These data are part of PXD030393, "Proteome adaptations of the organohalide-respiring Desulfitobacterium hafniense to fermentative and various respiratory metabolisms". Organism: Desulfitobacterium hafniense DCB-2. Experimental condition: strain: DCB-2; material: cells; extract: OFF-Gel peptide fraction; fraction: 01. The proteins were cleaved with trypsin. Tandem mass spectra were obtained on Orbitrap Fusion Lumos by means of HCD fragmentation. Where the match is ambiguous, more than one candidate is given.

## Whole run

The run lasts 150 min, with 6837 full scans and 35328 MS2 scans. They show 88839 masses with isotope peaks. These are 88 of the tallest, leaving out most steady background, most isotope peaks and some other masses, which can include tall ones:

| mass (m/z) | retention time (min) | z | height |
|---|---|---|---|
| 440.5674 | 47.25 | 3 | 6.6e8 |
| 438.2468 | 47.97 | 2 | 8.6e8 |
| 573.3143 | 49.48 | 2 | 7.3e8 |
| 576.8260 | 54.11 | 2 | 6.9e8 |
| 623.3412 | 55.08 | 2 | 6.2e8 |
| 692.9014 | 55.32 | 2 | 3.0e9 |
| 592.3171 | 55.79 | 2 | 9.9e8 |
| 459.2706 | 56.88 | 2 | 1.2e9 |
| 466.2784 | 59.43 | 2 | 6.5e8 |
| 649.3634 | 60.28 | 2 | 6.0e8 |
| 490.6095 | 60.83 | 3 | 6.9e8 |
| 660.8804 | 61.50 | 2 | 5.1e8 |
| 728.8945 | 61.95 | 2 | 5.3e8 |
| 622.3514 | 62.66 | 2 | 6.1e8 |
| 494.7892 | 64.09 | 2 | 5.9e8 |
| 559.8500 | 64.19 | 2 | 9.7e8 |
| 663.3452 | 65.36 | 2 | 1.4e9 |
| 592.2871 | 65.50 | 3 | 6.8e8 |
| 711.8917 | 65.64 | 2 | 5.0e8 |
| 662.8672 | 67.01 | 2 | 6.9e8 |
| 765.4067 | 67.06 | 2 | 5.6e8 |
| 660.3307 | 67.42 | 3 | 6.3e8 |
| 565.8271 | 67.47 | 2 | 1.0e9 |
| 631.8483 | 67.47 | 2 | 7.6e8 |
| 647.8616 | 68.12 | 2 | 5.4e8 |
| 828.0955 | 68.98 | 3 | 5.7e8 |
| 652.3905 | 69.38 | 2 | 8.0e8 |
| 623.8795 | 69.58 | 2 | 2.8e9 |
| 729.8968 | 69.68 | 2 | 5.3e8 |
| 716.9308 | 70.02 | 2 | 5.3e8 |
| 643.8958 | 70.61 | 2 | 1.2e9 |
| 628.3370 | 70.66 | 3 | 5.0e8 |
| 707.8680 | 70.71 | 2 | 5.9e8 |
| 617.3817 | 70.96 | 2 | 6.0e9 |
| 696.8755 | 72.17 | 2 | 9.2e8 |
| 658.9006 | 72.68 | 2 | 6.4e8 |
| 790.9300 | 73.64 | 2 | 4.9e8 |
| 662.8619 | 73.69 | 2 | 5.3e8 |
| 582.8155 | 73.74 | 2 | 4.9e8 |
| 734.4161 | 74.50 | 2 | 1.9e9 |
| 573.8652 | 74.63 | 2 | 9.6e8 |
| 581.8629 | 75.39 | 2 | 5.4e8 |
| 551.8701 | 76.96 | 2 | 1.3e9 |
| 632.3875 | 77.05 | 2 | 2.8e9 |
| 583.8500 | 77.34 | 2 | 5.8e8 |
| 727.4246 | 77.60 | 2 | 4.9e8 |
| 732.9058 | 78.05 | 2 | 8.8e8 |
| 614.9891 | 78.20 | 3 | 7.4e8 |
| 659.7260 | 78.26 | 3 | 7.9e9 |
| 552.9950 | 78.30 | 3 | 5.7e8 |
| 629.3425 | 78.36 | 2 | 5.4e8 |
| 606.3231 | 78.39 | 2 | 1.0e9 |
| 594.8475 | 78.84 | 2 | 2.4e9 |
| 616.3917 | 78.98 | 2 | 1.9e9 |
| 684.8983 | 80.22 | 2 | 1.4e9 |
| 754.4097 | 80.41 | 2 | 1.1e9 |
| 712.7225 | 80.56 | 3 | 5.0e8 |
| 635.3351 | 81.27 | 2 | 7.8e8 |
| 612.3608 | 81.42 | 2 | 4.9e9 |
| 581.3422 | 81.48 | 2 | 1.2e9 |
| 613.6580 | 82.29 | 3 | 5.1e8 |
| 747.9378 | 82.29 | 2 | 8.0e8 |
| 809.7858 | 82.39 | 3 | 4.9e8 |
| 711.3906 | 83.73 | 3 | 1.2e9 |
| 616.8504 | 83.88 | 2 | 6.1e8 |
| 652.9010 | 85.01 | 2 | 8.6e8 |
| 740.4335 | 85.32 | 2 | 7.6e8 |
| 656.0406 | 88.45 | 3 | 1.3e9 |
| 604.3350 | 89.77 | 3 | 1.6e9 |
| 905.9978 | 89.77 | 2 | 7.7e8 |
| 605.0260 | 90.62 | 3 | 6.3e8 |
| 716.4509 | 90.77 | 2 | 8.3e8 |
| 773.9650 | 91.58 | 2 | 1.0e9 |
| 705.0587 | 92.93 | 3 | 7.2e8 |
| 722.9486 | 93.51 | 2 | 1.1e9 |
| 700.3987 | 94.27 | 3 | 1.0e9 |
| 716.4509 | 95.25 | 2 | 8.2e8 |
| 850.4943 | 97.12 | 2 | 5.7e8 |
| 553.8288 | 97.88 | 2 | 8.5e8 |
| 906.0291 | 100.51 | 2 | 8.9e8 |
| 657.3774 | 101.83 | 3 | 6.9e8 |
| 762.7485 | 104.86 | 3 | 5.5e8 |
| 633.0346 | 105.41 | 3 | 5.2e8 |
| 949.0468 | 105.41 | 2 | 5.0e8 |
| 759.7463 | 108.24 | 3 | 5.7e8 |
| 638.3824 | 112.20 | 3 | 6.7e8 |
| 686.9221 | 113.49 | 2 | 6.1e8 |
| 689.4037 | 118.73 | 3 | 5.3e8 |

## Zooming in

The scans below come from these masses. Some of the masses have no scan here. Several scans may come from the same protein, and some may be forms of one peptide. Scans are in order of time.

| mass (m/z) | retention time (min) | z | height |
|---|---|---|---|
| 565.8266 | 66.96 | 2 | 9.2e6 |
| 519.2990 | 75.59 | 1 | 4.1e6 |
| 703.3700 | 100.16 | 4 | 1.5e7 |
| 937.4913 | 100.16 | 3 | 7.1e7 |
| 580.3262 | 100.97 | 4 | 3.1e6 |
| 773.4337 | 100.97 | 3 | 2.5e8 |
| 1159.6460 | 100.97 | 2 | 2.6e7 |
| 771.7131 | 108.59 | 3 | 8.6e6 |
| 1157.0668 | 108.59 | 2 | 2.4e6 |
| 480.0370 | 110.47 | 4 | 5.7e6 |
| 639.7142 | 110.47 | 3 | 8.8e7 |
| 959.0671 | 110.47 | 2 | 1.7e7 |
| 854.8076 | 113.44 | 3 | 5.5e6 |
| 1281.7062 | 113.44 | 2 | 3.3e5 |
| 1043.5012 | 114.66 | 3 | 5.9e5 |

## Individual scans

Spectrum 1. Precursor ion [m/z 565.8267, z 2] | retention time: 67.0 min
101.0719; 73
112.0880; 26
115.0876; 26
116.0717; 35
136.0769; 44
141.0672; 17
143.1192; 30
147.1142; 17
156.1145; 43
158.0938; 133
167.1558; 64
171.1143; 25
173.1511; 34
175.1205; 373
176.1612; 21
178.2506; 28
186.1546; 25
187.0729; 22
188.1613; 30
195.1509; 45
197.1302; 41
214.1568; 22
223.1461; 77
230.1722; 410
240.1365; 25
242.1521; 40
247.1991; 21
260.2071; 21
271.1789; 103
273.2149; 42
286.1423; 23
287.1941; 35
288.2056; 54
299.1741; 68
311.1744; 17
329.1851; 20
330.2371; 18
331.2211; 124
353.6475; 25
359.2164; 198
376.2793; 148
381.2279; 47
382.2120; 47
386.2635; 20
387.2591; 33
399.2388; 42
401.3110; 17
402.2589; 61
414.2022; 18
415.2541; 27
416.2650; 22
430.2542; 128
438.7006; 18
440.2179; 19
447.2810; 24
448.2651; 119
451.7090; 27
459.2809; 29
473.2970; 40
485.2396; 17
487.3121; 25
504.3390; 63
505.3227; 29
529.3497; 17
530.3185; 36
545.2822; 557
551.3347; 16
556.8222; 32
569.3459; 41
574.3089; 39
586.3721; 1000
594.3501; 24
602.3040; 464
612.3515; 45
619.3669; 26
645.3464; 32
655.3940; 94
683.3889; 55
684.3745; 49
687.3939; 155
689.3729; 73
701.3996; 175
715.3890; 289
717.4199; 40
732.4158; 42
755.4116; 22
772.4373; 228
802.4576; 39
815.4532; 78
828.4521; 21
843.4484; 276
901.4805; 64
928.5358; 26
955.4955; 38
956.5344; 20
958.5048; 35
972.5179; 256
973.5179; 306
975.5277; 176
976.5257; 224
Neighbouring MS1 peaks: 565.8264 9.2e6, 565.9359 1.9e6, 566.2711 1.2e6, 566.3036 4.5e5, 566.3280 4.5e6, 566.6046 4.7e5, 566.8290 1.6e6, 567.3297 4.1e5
Proposed peptides:
1. (tmt)-EADGLQLR [99%]
From: Pyruvate:ferredoxin oxidoreductase (Dhaf_0054, B8FY18)
Annotation: immonium Q 101.0719, immonium R-NH3 112.0880, internal GL-CO 143.1192, y1-NH3+ 158.0938, internal GL 171.1143, y1+ 175.1205, internal AD 187.0729, internal LQ-CO 214.1568, intact tag 230.1722, internal LQ 242.1521, y2-NH3+ 271.1789, internal DGL 286.1423, y2+ 288.2056, internal GLQ 299.1741, a1+ 331.2211, b1+ 359.2164, y3-NH3+ 399.2388, a2+ 402.2589, internal DGLQ 414.2022, y3+ 416.2650, b2+ 430.2542, y4+ 529.3497, b3+ 545.2822, precursor-H2O++ 556.8222, y5-NH3+ 569.3459, a4+ 574.3089, y5+ 586.3721, b4+ 602.3040, y6-H2O+ 683.3889, y6-NH3+ 684.3745, a5+ 687.3939, y6+ 701.3996, b5+ 715.3890, y7-NH3+ 755.4116, y7+ 772.4373, a6+ 815.4532, b6+ 843.4484, a7+ 928.5358, b7+ 956.5344

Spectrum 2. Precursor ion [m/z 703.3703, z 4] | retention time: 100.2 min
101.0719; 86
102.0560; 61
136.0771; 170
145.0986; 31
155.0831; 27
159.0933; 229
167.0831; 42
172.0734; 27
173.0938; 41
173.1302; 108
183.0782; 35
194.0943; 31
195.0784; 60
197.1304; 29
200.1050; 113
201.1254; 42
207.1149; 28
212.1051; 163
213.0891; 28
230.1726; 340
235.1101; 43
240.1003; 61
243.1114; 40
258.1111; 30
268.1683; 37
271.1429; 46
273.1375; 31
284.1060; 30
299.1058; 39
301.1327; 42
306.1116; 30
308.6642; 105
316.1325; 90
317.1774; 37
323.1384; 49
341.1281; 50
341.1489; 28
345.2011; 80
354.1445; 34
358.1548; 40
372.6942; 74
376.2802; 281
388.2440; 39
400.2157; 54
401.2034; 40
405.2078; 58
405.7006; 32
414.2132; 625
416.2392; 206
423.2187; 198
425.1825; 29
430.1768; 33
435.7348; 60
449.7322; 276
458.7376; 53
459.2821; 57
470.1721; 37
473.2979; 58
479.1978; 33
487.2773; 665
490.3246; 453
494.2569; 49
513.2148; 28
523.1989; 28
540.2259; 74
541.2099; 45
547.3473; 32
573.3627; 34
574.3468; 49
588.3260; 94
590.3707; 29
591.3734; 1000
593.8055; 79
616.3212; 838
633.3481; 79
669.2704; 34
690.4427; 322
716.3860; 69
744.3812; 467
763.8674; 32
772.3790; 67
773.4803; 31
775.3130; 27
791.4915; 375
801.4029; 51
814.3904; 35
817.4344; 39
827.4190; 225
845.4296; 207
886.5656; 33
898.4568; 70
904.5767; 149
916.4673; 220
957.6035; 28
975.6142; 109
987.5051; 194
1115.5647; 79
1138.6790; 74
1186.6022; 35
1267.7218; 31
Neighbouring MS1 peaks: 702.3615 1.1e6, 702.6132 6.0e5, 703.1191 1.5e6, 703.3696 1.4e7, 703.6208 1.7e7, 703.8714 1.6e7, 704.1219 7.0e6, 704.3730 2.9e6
Proposed peptides:
1. (tmt)-DAAEQTAAQAGNWEYALTVTNK(tmt) [99%]
From: Pyruvate:ferredoxin oxidoreductase (Dhaf_0054, B8FY18)
Annotation: immonium Q 101.0719, immonium E 102.0560, immonium Y 136.0771, internal TA-CO 145.0986, internal TA-H2O 155.0831, immonium W 159.0933, internal GN 172.0734, internal TA 173.0938, internal TV-CO 173.1302, internal AQ 200.1050, internal TV 201.1254, internal YA-CO 207.1149, intact tag 230.1726, internal YA 235.1101, internal EQ-H2O 240.1003, internal AGN 243.1114, internal EQ 258.1111, internal AAQ 271.1429, internal NW-CO 273.1375, internal NW 301.1327, internal WE 316.1325, b1+ 345.2011, internal GNW 358.1548, y1+ 376.2802, a2+ 388.2440, b2+ 416.2392, internal NWE 430.1768, a3+ 459.2821, y2-NH3+ 473.2979, internal WEY 479.1978, b3+ 487.2773, y2+ 490.3246, y3-H2O+ 573.3627, y3-NH3+ 574.3468, a4+ 588.3260, y3+ 591.3734, b4+ 616.3212, y4+ 690.4427, a5+ 716.3860, b5+ 744.3812, y5-H2O+ 773.4803, y5+ 791.4915, a6+ 817.4344, b6-H2O+ 827.4190, b6+ 845.4296, y6-H2O+ 886.5656, b7-H2O+ 898.4568, y6+ 904.5767, b7+ 916.4673, y7-H2O+ 957.6035, y7+ 975.6142, b8+ 987.5051, b9+ 1115.5647, y8+ 1138.6790, b10+ 1186.6022, y9+ 1267.7218

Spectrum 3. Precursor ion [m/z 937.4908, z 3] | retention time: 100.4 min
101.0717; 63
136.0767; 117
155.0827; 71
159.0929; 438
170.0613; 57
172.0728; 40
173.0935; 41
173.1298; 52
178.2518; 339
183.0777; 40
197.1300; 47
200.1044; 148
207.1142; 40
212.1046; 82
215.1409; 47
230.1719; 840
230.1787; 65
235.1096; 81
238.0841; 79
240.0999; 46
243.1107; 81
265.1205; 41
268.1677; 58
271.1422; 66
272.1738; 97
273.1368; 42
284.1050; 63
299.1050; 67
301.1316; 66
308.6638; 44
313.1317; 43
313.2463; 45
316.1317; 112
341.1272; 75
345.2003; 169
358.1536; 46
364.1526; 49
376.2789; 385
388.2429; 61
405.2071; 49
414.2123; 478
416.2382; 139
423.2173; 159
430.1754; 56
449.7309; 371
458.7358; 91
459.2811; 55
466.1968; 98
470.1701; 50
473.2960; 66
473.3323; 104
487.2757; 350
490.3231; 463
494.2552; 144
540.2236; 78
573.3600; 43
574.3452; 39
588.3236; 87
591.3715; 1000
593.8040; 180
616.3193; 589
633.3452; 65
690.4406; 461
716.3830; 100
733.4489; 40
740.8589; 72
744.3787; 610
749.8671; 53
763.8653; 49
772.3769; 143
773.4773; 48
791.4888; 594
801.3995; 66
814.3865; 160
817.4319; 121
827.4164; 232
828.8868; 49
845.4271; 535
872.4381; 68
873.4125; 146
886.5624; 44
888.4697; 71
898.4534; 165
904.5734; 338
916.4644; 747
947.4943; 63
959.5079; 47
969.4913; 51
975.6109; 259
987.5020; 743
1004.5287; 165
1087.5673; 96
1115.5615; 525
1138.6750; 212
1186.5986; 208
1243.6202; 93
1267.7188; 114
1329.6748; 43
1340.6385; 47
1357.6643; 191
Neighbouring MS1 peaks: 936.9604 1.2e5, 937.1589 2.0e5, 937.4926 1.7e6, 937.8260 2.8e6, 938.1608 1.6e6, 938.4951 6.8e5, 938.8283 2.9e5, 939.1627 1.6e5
The same neutral mass as scan 2, in a different charge state and at about the same time. Recurring here: that scan's y2+, y3+, y4+, y5+, y6+, y7+, y8+ and y9+.
Proposed peptides:
1. (tmt)-DAAEQTAAQAGNWEYALTVTNK(tmt) [99%]
From: Pyruvate:ferredoxin oxidoreductase (Dhaf_0054, B8FY18)
Annotation: immonium Q 101.0717, immonium Y 136.0767, internal TA-H2O 155.0827, immonium W 159.0929, internal GN 172.0728, internal TA 173.0935, internal LT-H2O 197.1300, internal AQ 200.1044, internal YA-CO 207.1142, internal LT 215.1409, intact tag 230.1719, internal YA 235.1096, internal AGN 243.1107, internal AAQ 271.1422, internal NW-CO 273.1368, internal NW 301.1316, internal WE 316.1317, b1+ 345.2003, internal GNW 358.1536, internal EYA 364.1526, y1+ 376.2789, a2+ 388.2429, b2+ 416.2382, internal NWE 430.1754, a3+ 459.2811, y2-NH3+ 473.2960, b3+ 487.2757, y2+ 490.3231, y3-H2O+ 573.3600, y3-NH3+ 574.3452, a4+ 588.3236, y3+ 591.3715, b4+ 616.3193, y4+ 690.4406, a5+ 716.3830, b5+ 744.3787, y5-H2O+ 773.4773, y5+ 791.4888, a6+ 817.4319, b6-H2O+ 827.4164, b6+ 845.4271, y6-H2O+ 886.5624, a7+ 888.4697, b7-H2O+ 898.4534, y6+ 904.5734, b7+ 916.4644, a8+ 959.5079, b8-H2O+ 969.4913, y7+ 975.6109, b8+ 987.5020, a9+ 1087.5673, b9+ 1115.5615, y8+ 1138.6750, b10+ 1186.5986, b11+ 1243.6202, y9+ 1267.7188, a12+ 1329.6748, b12-NH3+ 1340.6385, b12+ 1357.6643

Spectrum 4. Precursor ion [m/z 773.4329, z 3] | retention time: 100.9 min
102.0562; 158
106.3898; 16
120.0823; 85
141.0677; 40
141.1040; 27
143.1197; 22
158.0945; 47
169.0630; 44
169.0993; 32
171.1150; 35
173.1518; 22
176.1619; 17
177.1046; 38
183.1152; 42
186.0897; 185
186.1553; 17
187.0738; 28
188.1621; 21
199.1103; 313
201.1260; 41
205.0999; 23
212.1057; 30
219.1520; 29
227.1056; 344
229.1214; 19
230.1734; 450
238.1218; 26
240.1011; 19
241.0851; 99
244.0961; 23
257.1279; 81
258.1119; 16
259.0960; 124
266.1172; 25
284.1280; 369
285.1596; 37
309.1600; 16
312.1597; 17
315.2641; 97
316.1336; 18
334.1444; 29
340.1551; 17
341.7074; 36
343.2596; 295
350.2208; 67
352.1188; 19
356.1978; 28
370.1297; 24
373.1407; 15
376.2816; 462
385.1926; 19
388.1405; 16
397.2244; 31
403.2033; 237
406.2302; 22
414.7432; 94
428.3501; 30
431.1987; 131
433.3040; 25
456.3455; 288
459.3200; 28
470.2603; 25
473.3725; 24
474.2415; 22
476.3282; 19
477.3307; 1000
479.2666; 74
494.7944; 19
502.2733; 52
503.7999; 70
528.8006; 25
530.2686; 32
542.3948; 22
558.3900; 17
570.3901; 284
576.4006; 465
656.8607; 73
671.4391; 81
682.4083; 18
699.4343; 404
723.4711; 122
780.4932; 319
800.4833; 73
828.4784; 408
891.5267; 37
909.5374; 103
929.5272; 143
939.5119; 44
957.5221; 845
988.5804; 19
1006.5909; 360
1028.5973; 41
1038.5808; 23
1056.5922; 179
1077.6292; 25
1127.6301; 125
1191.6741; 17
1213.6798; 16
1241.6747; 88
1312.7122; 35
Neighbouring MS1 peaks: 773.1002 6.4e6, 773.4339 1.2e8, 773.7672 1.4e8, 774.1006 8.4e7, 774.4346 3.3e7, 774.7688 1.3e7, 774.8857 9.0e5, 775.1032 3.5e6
Proposed peptides:
1. (tmt)-LLNEEEVANAPEGFVTK(tmt) [99%]
From: Pyruvate:ferredoxin oxidoreductase (Dhaf_0054, B8FY18)
Annotation: immonium E 102.0562, immonium F 120.0823, internal AP-CO 141.1040, internal VA-CO 143.1197, internal AN-CO 158.0945, internal EG-H2O 169.0630, internal AP 169.0993, internal VA 171.1150, internal GF-CO 177.1046, internal VT-H2O 183.1152, internal AN 186.0897, internal EG 187.0738, internal PE-CO 199.1103, internal VT 201.1260, internal GF 205.0999, internal PE 227.1056, internal EV 229.1214, intact tag 230.1734, internal EE-H2O 241.0851, internal NE 244.0961, internal ANA 257.1279, internal EE 259.0960, internal PEG-H2O 266.1172, internal PEG 284.1280, internal VAN 285.1596, a1+ 315.2641, internal EGF-H2O 316.1336, internal EGF 334.1444, b1+ 343.2596, internal VANA 356.1978, internal EEE-H2O 370.1297, internal NEE 373.1407, y1+ 376.2816, internal EEE 388.1405, a2+ 428.3501, internal PEGF 431.1987, b2+ 456.3455, y2-H2O+ 459.3200, y2+ 477.3307, y7-H2O++ 494.7944, y7++ 503.7999, internal PEGFV 530.2686, a3+ 542.3948, y3-H2O+ 558.3900, b3+ 570.3901, y3+ 576.4006, a4+ 671.4391, b4-NH3+ 682.4083, b4+ 699.4343, y4+ 723.4711, y5+ 780.4932, a5+ 800.4833, b5+ 828.4784, y6-H2O+ 891.5267, y6+ 909.5374, a6+ 929.5272, b6-H2O+ 939.5119, b6+ 957.5221, y7-H2O+ 988.5804, y7+ 1006.5909, a7+ 1028.5973, b7-H2O+ 1038.5808, b7+ 1056.5922, y8+ 1077.6292, b8+ 1127.6301, y9+ 1191.6741, a9+ 1213.6798, b9+ 1241.6747, b10+ 1312.7122

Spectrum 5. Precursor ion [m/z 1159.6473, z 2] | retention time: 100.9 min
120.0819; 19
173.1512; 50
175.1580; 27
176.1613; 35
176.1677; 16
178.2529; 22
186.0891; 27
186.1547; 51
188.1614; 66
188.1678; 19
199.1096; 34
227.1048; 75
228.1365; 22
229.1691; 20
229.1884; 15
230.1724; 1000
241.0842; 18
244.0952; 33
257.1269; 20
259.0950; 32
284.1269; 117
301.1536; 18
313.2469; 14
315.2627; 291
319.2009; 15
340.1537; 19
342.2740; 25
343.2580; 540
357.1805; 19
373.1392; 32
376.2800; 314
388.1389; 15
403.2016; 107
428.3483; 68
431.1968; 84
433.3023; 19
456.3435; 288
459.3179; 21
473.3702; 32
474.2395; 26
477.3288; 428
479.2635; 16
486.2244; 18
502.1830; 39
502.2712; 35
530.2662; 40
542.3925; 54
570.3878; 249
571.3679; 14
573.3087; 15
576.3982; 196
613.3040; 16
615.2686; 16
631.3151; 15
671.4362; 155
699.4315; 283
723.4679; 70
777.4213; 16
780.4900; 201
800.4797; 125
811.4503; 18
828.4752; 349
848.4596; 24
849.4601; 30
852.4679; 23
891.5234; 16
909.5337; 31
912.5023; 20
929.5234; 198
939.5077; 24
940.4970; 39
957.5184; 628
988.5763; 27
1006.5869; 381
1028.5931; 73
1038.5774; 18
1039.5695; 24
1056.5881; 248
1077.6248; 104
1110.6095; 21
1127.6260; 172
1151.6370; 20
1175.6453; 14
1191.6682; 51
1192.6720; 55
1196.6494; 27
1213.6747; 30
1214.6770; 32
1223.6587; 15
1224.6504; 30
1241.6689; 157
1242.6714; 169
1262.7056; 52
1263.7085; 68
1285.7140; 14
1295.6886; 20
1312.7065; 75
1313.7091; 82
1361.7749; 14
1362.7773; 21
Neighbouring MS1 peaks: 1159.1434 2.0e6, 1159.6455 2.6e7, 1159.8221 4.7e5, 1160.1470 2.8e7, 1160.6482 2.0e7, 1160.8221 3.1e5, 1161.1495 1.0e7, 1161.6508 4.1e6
Same neutral mass as scan 4, at another charge and at about the same time. The peaks in common include that scan's y2+, y3+, y4+, y5+, y6+, y7+, y8+ and y9+.
Proposed peptides:
1. (tmt)-LLNEEEVANAPEGFVTK(tmt) [99%]
From: Pyruvate:ferredoxin oxidoreductase (Dhaf_0054, B8FY18)
Annotation: immonium F 120.0819, internal AN 186.0891, internal PE-CO 199.1096, internal PE 227.1048, internal LN 228.1365, intact tag 230.1724, internal EE-H2O 241.0842, internal NE 244.0952, internal ANA 257.1269, internal EE 259.0950, internal PEG 284.1269, a1+ 315.2627, b1+ 343.2580, internal LNE 357.1805, internal NEE 373.1392, y1+ 376.2800, internal EEE 388.1389, a2+ 428.3483, internal PEGF 431.1968, b2+ 456.3435, y2-H2O+ 459.3179, y2+ 477.3288, internal LNEE 486.2244, internal NEEE 502.1830, internal PEGFV 530.2662, a3+ 542.3925, b3+ 570.3878, y3+ 576.3982, internal PEGFVT 631.3151, a4+ 671.4362, b4+ 699.4315, y4+ 723.4679, y5+ 780.4900, a5+ 800.4797, b5-NH3+ 811.4503, b5+ 828.4752, y6-H2O+ 891.5234, y6+ 909.5337, a6+ 929.5234, b6-H2O+ 939.5077, b6-NH3+ 940.4970, b6+ 957.5184, y7-H2O+ 988.5763, y7+ 1006.5869, a7+ 1028.5931, b7-H2O+ 1038.5774, b7-NH3+ 1039.5695, b7+ 1056.5881, y8+ 1077.6248, b8-NH3+ 1110.6095, b8+ 1127.6260, y9+ 1191.6682, y9+ iso1 1192.6720, a9+ 1213.6747, a9+ iso1 1214.6770, b9-H2O+ 1223.6587, b9-NH3+ 1224.6504, b9+ 1241.6689, b9+ iso1 1242.6714, y10+ 1262.7056, y10+ iso1 1263.7085, b10-NH3+ 1295.6886, b10+ 1312.7065, b10+ iso1 1313.7091, y11+ 1361.7749, y11+ iso1 1362.7773

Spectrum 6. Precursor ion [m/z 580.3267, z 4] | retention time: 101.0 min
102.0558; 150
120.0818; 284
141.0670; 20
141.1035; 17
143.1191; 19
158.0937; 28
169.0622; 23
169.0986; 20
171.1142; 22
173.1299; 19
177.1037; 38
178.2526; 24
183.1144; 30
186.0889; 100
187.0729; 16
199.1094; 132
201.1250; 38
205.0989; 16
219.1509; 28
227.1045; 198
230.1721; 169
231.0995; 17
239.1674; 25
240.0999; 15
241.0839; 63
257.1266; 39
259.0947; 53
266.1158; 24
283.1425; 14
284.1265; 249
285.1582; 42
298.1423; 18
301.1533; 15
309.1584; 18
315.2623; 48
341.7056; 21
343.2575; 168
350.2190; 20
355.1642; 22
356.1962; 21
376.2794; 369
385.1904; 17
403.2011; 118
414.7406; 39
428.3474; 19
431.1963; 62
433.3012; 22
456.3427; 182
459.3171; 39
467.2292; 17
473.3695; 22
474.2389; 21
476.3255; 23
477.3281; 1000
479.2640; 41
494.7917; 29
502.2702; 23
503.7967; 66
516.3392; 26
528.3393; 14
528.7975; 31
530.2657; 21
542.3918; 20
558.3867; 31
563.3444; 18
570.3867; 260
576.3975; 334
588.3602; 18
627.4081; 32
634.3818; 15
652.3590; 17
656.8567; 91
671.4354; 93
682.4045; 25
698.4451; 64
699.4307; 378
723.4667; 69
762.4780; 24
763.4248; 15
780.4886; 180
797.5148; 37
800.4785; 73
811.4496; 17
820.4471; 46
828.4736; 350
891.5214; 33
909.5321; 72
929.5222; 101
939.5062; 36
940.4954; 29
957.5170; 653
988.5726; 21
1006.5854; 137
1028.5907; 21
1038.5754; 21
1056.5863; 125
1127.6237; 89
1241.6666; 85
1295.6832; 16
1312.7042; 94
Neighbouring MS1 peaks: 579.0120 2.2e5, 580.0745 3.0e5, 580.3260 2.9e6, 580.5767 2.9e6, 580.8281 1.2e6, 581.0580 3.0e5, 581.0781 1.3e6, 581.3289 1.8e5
Same neutral mass as scan 4, at another charge and at about the same time. Recurring here: that scan's y1+, y2+, y3+, y4+, y5+, y6+, y7+ and y7++.
Proposed peptides:
1. (tmt)-LLNEEEVANAPEGFVTK(tmt) [99%]
From: Pyruvate:ferredoxin oxidoreductase (Dhaf_0054, B8FY18)
Annotation: immonium E 102.0558, immonium F 120.0818, internal AP-CO 141.1035, internal VA-CO 143.1191, internal AN-CO 158.0937, internal EG-H2O 169.0622, internal AP 169.0986, internal VA 171.1142, internal VT-CO 173.1299, internal GF-CO 177.1037, internal VT-H2O 183.1144, internal AN 186.0889, internal EG 187.0729, internal PE-CO 199.1094, internal VT 201.1250, internal GF 205.0989, internal PE 227.1045, intact tag 230.1721, internal EE-CO 231.0995, y2++ 239.1674, internal EE-H2O 241.0839, internal ANA 257.1266, internal EE 259.0947, internal PEG-H2O 266.1158, internal NAP 283.1425, internal PEG 284.1265, internal VAN 285.1582, internal APE 298.1423, a1+ 315.2623, b1+ 343.2575, internal APEG 355.1642, internal VANA 356.1962, y1+ 376.2794, a2+ 428.3474, internal PEGF 431.1963, b2+ 456.3427, y2-H2O+ 459.3171, y2+ 477.3281, y7-H2O++ 494.7917, y7++ 503.7967, internal PEGFV 530.2657, a3+ 542.3918, y3-H2O+ 558.3867, b3+ 570.3867, y3+ 576.3975, a4+ 671.4354, b4-NH3+ 682.4045, b4+ 699.4307, y4+ 723.4667, y5-H2O+ 762.4780, y5+ 780.4886, a5+ 800.4785, b5-NH3+ 811.4496, b5+ 828.4736, y6-H2O+ 891.5214, y6+ 909.5321, a6+ 929.5222, b6-H2O+ 939.5062, b6-NH3+ 940.4954, b6+ 957.5170, y7-H2O+ 988.5726, y7+ 1006.5854, a7+ 1028.5907, b7-H2O+ 1038.5754, b7+ 1056.5863, b8+ 1127.6237, b9+ 1241.6666, b10-NH3+ 1295.6832, b10+ 1312.7042

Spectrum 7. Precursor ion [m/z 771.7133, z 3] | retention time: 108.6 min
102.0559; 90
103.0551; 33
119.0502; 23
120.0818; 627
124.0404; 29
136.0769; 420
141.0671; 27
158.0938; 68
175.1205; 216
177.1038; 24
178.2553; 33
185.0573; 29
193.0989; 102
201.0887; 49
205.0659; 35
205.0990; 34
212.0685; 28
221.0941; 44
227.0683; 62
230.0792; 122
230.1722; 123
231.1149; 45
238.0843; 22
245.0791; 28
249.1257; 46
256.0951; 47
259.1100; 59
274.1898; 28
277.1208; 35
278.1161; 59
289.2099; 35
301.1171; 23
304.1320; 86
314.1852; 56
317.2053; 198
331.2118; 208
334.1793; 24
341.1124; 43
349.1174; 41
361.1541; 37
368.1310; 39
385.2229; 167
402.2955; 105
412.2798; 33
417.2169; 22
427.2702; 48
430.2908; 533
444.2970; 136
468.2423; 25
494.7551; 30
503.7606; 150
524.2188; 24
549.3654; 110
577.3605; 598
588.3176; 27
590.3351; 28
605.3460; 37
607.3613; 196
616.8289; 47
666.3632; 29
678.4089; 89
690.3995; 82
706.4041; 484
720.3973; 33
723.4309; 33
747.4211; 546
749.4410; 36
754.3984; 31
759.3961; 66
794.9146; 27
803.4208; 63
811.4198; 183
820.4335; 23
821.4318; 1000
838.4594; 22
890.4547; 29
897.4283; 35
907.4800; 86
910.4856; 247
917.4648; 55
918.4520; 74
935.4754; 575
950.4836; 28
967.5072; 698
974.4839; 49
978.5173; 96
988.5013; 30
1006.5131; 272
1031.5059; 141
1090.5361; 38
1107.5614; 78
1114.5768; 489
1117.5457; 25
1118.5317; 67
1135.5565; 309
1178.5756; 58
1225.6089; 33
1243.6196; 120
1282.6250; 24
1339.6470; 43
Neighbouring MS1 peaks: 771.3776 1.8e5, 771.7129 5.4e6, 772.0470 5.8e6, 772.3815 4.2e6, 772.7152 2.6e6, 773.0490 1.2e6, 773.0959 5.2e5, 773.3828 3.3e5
Proposed peptides:
1. (tmt)-SLFEDNAEFGYGM(ox)YLGVR [99%]
From: Pyruvate:ferredoxin oxidoreductase (Dhaf_0054, B8FY18)
Annotation: immonium E 102.0559, immonium F 120.0818, immonium Y 136.0769, y1-NH3+ 158.0938, y1+ 175.1205, internal FG-CO 177.1038, internal GY-CO 193.0989, internal AE 201.0887, internal GM(ox) 205.0659, internal FG 205.0990, internal GY 221.0941, internal ED-H2O 227.0683, internal DN 230.0792, intact tag 230.1722, internal ED 245.0791, internal FE-CO 249.1257, internal FE-H2O 259.1100, y2+ 274.1898, internal FE 277.1208, internal GYG 278.1161, a1+ 289.2099, internal DNA 301.1171, y3-NH3+ 314.1852, b1+ 317.2053, y3+ 331.2118, internal YLG 334.1793, internal YGM(ox) 368.1310, a2+ 402.2955, b2-H2O+ 412.2798, y4-NH3+ 427.2702, b2+ 430.2908, y4+ 444.2970, a3+ 549.3654, b3+ 577.3605, y5-NH3+ 590.3351, y5+ 607.3613, a4+ 678.4089, y6-CH4SO+ 690.3995, b4+ 706.4041, y7-CH4SO+ 747.4211, y6+ 754.3984, b5-H2O+ 803.4208, y7+ 811.4198, b5+ 821.4318, a6+ 907.4800, y8-CH4SO+ 910.4856, b6-H2O+ 917.4648, b6-NH3+ 918.4520, b6+ 935.4754, y9-CH4SO+ 967.5072, y8+ 974.4839, a7+ 978.5173, b7-H2O+ 988.5013, b7+ 1006.5131, y9+ 1031.5059, a8+ 1107.5614, y10-CH4SO+ 1114.5768, b8-H2O+ 1117.5457, b8-NH3+ 1118.5317, b8+ 1135.5565, y10+ 1178.5756, y11-CH4SO+ 1243.6196, b9+ 1282.6250, b10+ 1339.6470

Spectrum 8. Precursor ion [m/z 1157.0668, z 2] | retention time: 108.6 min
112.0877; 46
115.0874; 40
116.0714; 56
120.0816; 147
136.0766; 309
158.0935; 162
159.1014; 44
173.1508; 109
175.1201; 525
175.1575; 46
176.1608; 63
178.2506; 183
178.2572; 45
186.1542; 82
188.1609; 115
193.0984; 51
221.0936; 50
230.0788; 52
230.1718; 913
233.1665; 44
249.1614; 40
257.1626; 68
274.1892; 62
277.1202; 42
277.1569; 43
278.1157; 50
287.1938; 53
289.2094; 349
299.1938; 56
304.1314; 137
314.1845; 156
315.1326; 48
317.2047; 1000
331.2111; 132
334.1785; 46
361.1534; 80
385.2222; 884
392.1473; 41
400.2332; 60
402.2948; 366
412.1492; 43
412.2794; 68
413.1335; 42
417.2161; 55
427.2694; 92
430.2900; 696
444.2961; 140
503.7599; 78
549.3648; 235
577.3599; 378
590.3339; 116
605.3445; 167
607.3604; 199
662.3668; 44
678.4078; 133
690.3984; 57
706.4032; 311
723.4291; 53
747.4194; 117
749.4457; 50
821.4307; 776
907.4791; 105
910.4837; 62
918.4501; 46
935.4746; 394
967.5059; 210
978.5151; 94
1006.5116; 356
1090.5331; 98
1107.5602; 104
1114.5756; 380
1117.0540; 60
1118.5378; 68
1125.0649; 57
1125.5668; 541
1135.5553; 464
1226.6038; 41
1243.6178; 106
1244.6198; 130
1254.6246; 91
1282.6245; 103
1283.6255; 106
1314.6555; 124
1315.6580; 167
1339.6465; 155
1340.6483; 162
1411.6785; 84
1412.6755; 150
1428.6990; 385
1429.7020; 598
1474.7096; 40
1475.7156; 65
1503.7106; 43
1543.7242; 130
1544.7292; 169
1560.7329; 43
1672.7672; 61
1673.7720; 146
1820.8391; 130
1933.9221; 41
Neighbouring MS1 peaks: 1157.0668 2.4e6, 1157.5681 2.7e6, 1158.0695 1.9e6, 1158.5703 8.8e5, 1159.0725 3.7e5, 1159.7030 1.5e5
Same neutral mass as scan 7, in a different charge state and at about the same time. The peaks in common include scan 7's b8+, b9+, b10+, y1+, y2+, y3+, y4+ and y5+.
Proposed peptides:
1. (tmt)-SLFEDNAEFGYGM(ox)YLGVR [99%]
From: Pyruvate:ferredoxin oxidoreductase (Dhaf_0054, B8FY18)
Annotation: immonium R-NH3 112.0877, immonium F 120.0816, immonium Y 136.0766, y1-NH3+ 158.0935, y1+ 175.1201, internal GY-CO 193.0984, internal GY 221.0936, internal DN 230.0788, intact tag 230.1718, internal YL-CO 249.1614, y2-NH3+ 257.1626, y2+ 274.1892, internal FE 277.1202, internal YL 277.1569, internal GYG 278.1157, a1+ 289.2094, y3-NH3+ 314.1845, internal NAE 315.1326, b1+ 317.2047, y3+ 331.2111, internal YLG 334.1785, internal FED 392.1473, a2+ 402.2948, b2-H2O+ 412.2794, y4-NH3+ 427.2694, b2+ 430.2900, y4+ 444.2961, a3+ 549.3648, b3+ 577.3599, y5-NH3+ 590.3339, y5+ 607.3604, a4+ 678.4078, y6-CH4SO+ 690.3984, b4+ 706.4032, y7-CH4SO+ 747.4194, b5+ 821.4307, a6+ 907.4791, y8-CH4SO+ 910.4837, b6-NH3+ 918.4501, b6+ 935.4746, y9-CH4SO+ 967.5059, a7+ 978.5151, b7+ 1006.5116, a8+ 1107.5602, y10-CH4SO+ 1114.5756, b8-NH3+ 1118.5378, precursor-CH4SO++ 1125.0649, b8+ 1135.5553, y11-CH4SO+ 1243.6178, y11-CH4SO+ iso1 1244.6198, a9+ 1254.6246, b9+ 1282.6245, b9+ iso1 1283.6255, y12-CH4SO+ 1314.6555, y12-CH4SO+ iso1 1315.6580, b10+ 1339.6465, b10+ iso1 1340.6483, y13-CH4SO+ 1428.6990, y13-CH4SO+ iso1 1429.7020, y14-CH4SO+ 1543.7242, y14-CH4SO+ iso1 1544.7292, y15-CH4SO+ 1672.7672

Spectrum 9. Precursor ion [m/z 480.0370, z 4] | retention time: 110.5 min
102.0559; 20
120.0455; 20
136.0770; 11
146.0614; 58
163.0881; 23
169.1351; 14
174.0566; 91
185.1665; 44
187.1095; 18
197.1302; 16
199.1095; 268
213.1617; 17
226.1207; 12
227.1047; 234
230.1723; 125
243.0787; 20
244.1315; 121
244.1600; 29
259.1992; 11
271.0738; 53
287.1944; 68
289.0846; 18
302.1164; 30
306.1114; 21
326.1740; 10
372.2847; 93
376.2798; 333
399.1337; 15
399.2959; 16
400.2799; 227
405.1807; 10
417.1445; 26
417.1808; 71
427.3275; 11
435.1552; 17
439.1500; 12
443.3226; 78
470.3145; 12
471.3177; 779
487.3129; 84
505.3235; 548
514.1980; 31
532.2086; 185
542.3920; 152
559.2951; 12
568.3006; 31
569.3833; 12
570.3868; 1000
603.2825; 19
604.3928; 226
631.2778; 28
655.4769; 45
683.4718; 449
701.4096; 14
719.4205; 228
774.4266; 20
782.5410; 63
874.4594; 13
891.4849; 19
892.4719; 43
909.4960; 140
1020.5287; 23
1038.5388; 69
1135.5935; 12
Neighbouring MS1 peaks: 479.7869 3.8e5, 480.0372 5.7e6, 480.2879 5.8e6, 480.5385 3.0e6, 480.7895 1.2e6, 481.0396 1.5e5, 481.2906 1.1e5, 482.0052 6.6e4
Proposed peptides:
1. (tmt)-GIAVIVPEW(kyn)DVEK(tmt) [90%]
From: Pyruvate:ferredoxin oxidoreductase (Dhaf_0054, B8FY18)
Annotation: immonium E 102.0559, internal VP-CO 169.1351, internal VI-CO 185.1665, internal VP 197.1302, internal PE-CO 199.1095, internal VI 213.1617, internal PE 227.1047, intact tag 230.1723, y2-H2O++ 244.1600, a1+ 259.1992, b1+ 287.1944, internal W(kyn)D 306.1114, internal VPE 326.1740, a2+ 372.2847, y1+ 376.2798, b2+ 400.2799, internal W(kyn)DV 405.1807, internal EW(kyn)D-H2O 417.1445, internal PEW(kyn) 417.1808, internal EW(kyn)D 435.1552, a3+ 443.3226, b3+ 471.3177, y2-H2O+ 487.3129, y2+ 505.3235, internal PEW(kyn)D 532.2086, a4+ 542.3920, y7-H2O++ 559.2951, y7++ 568.3006, b4+ 570.3868, y3+ 604.3928, internal PEW(kyn)DV 631.2778, a5+ 655.4769, b5+ 683.4718, y4-H2O+ 701.4096, y4+ 719.4205, b6+ 782.5410, y5-H2O+ 891.4849, y5-NH3+ 892.4719, y5+ 909.4960, y6-H2O+ 1020.5287, y6+ 1038.5388, y7+ 1135.5935

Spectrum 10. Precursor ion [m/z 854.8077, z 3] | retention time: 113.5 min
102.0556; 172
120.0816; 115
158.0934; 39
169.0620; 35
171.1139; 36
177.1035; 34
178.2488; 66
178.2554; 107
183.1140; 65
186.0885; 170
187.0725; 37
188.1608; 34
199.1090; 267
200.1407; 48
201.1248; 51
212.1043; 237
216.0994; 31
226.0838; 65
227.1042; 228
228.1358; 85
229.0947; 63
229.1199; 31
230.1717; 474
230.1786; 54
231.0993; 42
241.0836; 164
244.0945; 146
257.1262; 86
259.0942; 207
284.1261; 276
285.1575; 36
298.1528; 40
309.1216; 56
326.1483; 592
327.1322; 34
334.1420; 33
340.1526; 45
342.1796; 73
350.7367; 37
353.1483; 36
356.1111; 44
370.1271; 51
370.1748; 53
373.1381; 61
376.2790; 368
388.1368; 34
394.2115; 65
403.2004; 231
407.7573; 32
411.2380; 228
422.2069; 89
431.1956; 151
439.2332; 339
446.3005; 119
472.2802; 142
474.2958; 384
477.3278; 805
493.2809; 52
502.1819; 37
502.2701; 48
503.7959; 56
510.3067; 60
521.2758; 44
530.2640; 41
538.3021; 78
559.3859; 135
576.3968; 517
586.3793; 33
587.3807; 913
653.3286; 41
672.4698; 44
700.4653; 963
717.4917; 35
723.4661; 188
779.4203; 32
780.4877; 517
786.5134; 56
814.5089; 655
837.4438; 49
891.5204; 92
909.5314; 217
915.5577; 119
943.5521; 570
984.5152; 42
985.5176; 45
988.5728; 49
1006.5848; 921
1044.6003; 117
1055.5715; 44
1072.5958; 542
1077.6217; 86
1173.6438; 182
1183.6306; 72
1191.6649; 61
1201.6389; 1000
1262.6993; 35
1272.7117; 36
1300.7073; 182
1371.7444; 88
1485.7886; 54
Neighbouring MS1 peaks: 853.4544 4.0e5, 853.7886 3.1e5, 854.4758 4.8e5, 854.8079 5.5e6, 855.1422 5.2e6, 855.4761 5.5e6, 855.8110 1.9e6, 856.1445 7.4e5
Relative to scan 5, this peptide measures about 244.12 Da heavier. The peaks in common include scan 5's y3+, y4+, y5+, y6+, y7+, y8+, y9+ and y10+. Moved by the same mass: that scan's b1+ to 587.3807 (b3+ here), b2+ to 700.4653 (b4+ here), b3+ to 814.5089 (b5+ here), b4+ to 943.5521 (b6+ here), b5+ to 1072.5958 (b7+ here).
Proposed peptides:
1. (tmt)-PFLLNEEEVANAPEGFVTK(tmt) [99%]
From: Pyruvate:ferredoxin oxidoreductase (Dhaf_0054, B8FY18)
Annotation: immonium E 102.0556, immonium F 120.0816, internal AN-CO 158.0934, internal EG-H2O 169.0620, internal VA 171.1139, internal VT-H2O 183.1140, internal AN 186.0885, internal EG 187.0725, internal PE-CO 199.1090, internal LN-CO 200.1407, internal VT 201.1248, internal NE-CO 216.0994, internal NE-H2O 226.0838, internal PE 227.1042, internal LN 228.1358, internal EV 229.1199, intact tag 230.1717, internal EE-CO 231.0993, internal EE-H2O 241.0836, internal NE 244.0945, internal ANA 257.1262, internal EE 259.0942, internal PEG 284.1261, internal VAN 285.1575, internal EGF 334.1420, internal EEE-H2O 370.1271, internal NEE 373.1381, y1+ 376.2790, internal EEE 388.1368, internal PEGF 431.1956, a2+ 446.3005, b2+ 474.2958, y2+ 477.3278, internal NEEE 502.1819, y7++ 503.7959, internal PEGFV 530.2640, a3+ 559.3859, y3+ 576.3968, b3+ 587.3807, a4+ 672.4698, b4+ 700.4653, y4+ 723.4661, y5+ 780.4877, a5+ 786.5134, b5+ 814.5089, y6-H2O+ 891.5204, y6+ 909.5314, a6+ 915.5577, b6+ 943.5521, y7-H2O+ 988.5728, y7+ 1006.5848, a7+ 1044.6003, b7-NH3+ 1055.5715, b7+ 1072.5958, y8+ 1077.6217, a8+ 1173.6438, b8-H2O+ 1183.6306, y9+ 1191.6649, b8+ 1201.6389, y10+ 1262.6993, a9+ 1272.7117, b9+ 1300.7073, b10+ 1371.7444, b11+ 1485.7886

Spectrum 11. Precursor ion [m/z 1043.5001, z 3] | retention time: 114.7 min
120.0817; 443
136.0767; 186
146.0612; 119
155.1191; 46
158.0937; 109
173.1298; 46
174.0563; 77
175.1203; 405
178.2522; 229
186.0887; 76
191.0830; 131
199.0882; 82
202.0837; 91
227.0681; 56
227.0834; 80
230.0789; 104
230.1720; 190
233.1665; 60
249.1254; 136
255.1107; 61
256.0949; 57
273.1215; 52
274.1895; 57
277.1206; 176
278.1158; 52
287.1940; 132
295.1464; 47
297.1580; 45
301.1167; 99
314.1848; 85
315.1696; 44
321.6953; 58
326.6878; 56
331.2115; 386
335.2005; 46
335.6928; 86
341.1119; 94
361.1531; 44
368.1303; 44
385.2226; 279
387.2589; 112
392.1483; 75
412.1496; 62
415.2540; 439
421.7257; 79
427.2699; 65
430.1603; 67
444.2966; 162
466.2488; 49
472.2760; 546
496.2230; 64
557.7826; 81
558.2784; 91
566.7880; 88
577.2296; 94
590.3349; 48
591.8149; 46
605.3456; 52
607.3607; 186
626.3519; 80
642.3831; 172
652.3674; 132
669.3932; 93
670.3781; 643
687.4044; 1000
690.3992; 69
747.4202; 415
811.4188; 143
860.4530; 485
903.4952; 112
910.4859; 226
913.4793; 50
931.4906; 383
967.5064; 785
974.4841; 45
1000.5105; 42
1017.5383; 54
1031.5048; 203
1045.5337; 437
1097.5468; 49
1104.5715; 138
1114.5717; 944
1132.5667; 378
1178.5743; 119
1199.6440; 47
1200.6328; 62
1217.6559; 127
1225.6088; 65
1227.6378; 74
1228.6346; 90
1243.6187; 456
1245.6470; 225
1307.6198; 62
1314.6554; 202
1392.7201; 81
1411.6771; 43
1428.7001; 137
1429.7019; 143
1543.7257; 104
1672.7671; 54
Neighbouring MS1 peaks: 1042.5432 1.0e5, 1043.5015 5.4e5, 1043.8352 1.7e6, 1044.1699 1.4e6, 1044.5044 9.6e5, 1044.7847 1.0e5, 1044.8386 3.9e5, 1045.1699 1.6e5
Against scan 8, this peptide measures about 815.36 Da heavier. Recurring here: that scan's y1+, y2+, y3+, y4+ and y5+. Moved by the same mass: that scan's b1+ to 1132.5667 (b9+ here), b2+ to 1245.6470 (b10+ here), b3+ to 1392.7201 (b11+ here).
Proposed peptides:
1. (tmt)-GQGPTW(kyn)ANSLFEDNAEFGYGM(ox)YLGVR [90%]
From: Pyruvate:ferredoxin oxidoreductase (Dhaf_0054, B8FY18)
Annotation: immonium F 120.0817, immonium Y 136.0767, y1-NH3+ 158.0937, y1+ 175.1203, internal QG 186.0887, internal NS 202.0837, internal DN 230.0789, intact tag 230.1720, internal FE-CO 249.1254, internal ANS-H2O 255.1107, internal ANS 273.1215, y2+ 274.1895, internal FE 277.1206, internal GYG 278.1158, b1+ 287.1940, internal NSL-H2O 297.1580, internal DNA 301.1167, y3-NH3+ 314.1848, internal NSL 315.1696, y3+ 331.2115, internal YGM(ox) 368.1303, a2+ 387.2589, internal FED 392.1483, b2+ 415.2540, y4-NH3+ 427.2699, internal EDNA 430.1603, y4+ 444.2966, b3+ 472.2760, y5-NH3+ 590.3349, y5+ 607.3607, a5+ 642.3831, b5-H2O+ 652.3674, b5+ 670.3781, y6-CH4SO+ 690.3992, y7-CH4SO+ 747.4202, y7+ 811.4188, b6+ 860.4530, a7+ 903.4952, y8-CH4SO+ 910.4859, b7-H2O+ 913.4793, b7+ 931.4906, y9-CH4SO+ 967.5064, y8+ 974.4841, a8+ 1017.5383, y9+ 1031.5048, b8+ 1045.5337, a9+ 1104.5715, y10-CH4SO+ 1114.5717, b9+ 1132.5667, y10+ 1178.5743, a10+ 1217.6559, b10-H2O+ 1227.6378, b10-NH3+ 1228.6346, y11-CH4SO+ 1243.6187, b10+ 1245.6470, y11+ 1307.6198, y12-CH4SO+ 1314.6554, b11+ 1392.7201, y13-CH4SO+ 1428.7001, y13-CH4SO+ iso1 1429.7019, y14-CH4SO+ 1543.7257, y15-CH4SO+ 1672.7671

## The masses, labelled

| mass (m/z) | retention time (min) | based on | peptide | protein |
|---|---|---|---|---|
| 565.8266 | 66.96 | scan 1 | (tmt)-EADGLQLR | Pyruvate:ferredoxin oxidoreductase (B8FY18) |
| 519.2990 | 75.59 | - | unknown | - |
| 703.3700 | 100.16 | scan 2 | (tmt)-DAAEQTAAQAGNWEYALTVTNK(tmt) | Pyruvate:ferredoxin oxidoreductase (B8FY18) |
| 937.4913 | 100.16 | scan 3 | (tmt)-DAAEQTAAQAGNWEYALTVTNK(tmt) | Pyruvate:ferredoxin oxidoreductase (B8FY18) |
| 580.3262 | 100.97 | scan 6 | (tmt)-LLNEEEVANAPEGFVTK(tmt) | Pyruvate:ferredoxin oxidoreductase (B8FY18) |
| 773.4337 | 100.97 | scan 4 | (tmt)-LLNEEEVANAPEGFVTK(tmt) | Pyruvate:ferredoxin oxidoreductase (B8FY18) |
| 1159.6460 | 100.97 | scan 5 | (tmt)-LLNEEEVANAPEGFVTK(tmt) | Pyruvate:ferredoxin oxidoreductase (B8FY18) |
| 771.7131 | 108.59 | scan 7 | (tmt)-SLFEDNAEFGYGM(ox)YLGVR | Pyruvate:ferredoxin oxidoreductase (B8FY18) |
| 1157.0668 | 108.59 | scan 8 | (tmt)-SLFEDNAEFGYGM(ox)YLGVR | Pyruvate:ferredoxin oxidoreductase (B8FY18) |
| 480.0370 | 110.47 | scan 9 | (tmt)-GIAVIVPEW(kyn)DVEK(tmt) | Pyruvate:ferredoxin oxidoreductase (B8FY18) |
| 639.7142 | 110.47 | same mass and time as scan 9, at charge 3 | (tmt)-GIAVIVPEW(kyn)DVEK(tmt) | Pyruvate:ferredoxin oxidoreductase (B8FY18) |
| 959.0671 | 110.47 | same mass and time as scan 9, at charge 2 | (tmt)-GIAVIVPEW(kyn)DVEK(tmt) | Pyruvate:ferredoxin oxidoreductase (B8FY18) |
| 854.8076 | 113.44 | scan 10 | (tmt)-PFLLNEEEVANAPEGFVTK(tmt) | Pyruvate:ferredoxin oxidoreductase (B8FY18) |
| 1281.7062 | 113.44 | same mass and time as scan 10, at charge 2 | (tmt)-PFLLNEEEVANAPEGFVTK(tmt) | Pyruvate:ferredoxin oxidoreductase (B8FY18) |
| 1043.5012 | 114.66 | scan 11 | (tmt)-GQGPTW(kyn)ANSLFEDNAEFGYGM(ox)YLGVR | Pyruvate:ferredoxin oxidoreductase (B8FY18) |

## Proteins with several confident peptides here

- Scans 1, 2, 3, 4, 5, 6, 7, 8, 9, 10 and 11: 7 peptides of Pyruvate:ferredoxin oxidoreductase (Dhaf_0054, B8FY18). These scans cover residues 678-690, 708-726, 732-739, 768-789 and 861-886 of its 1176 residues.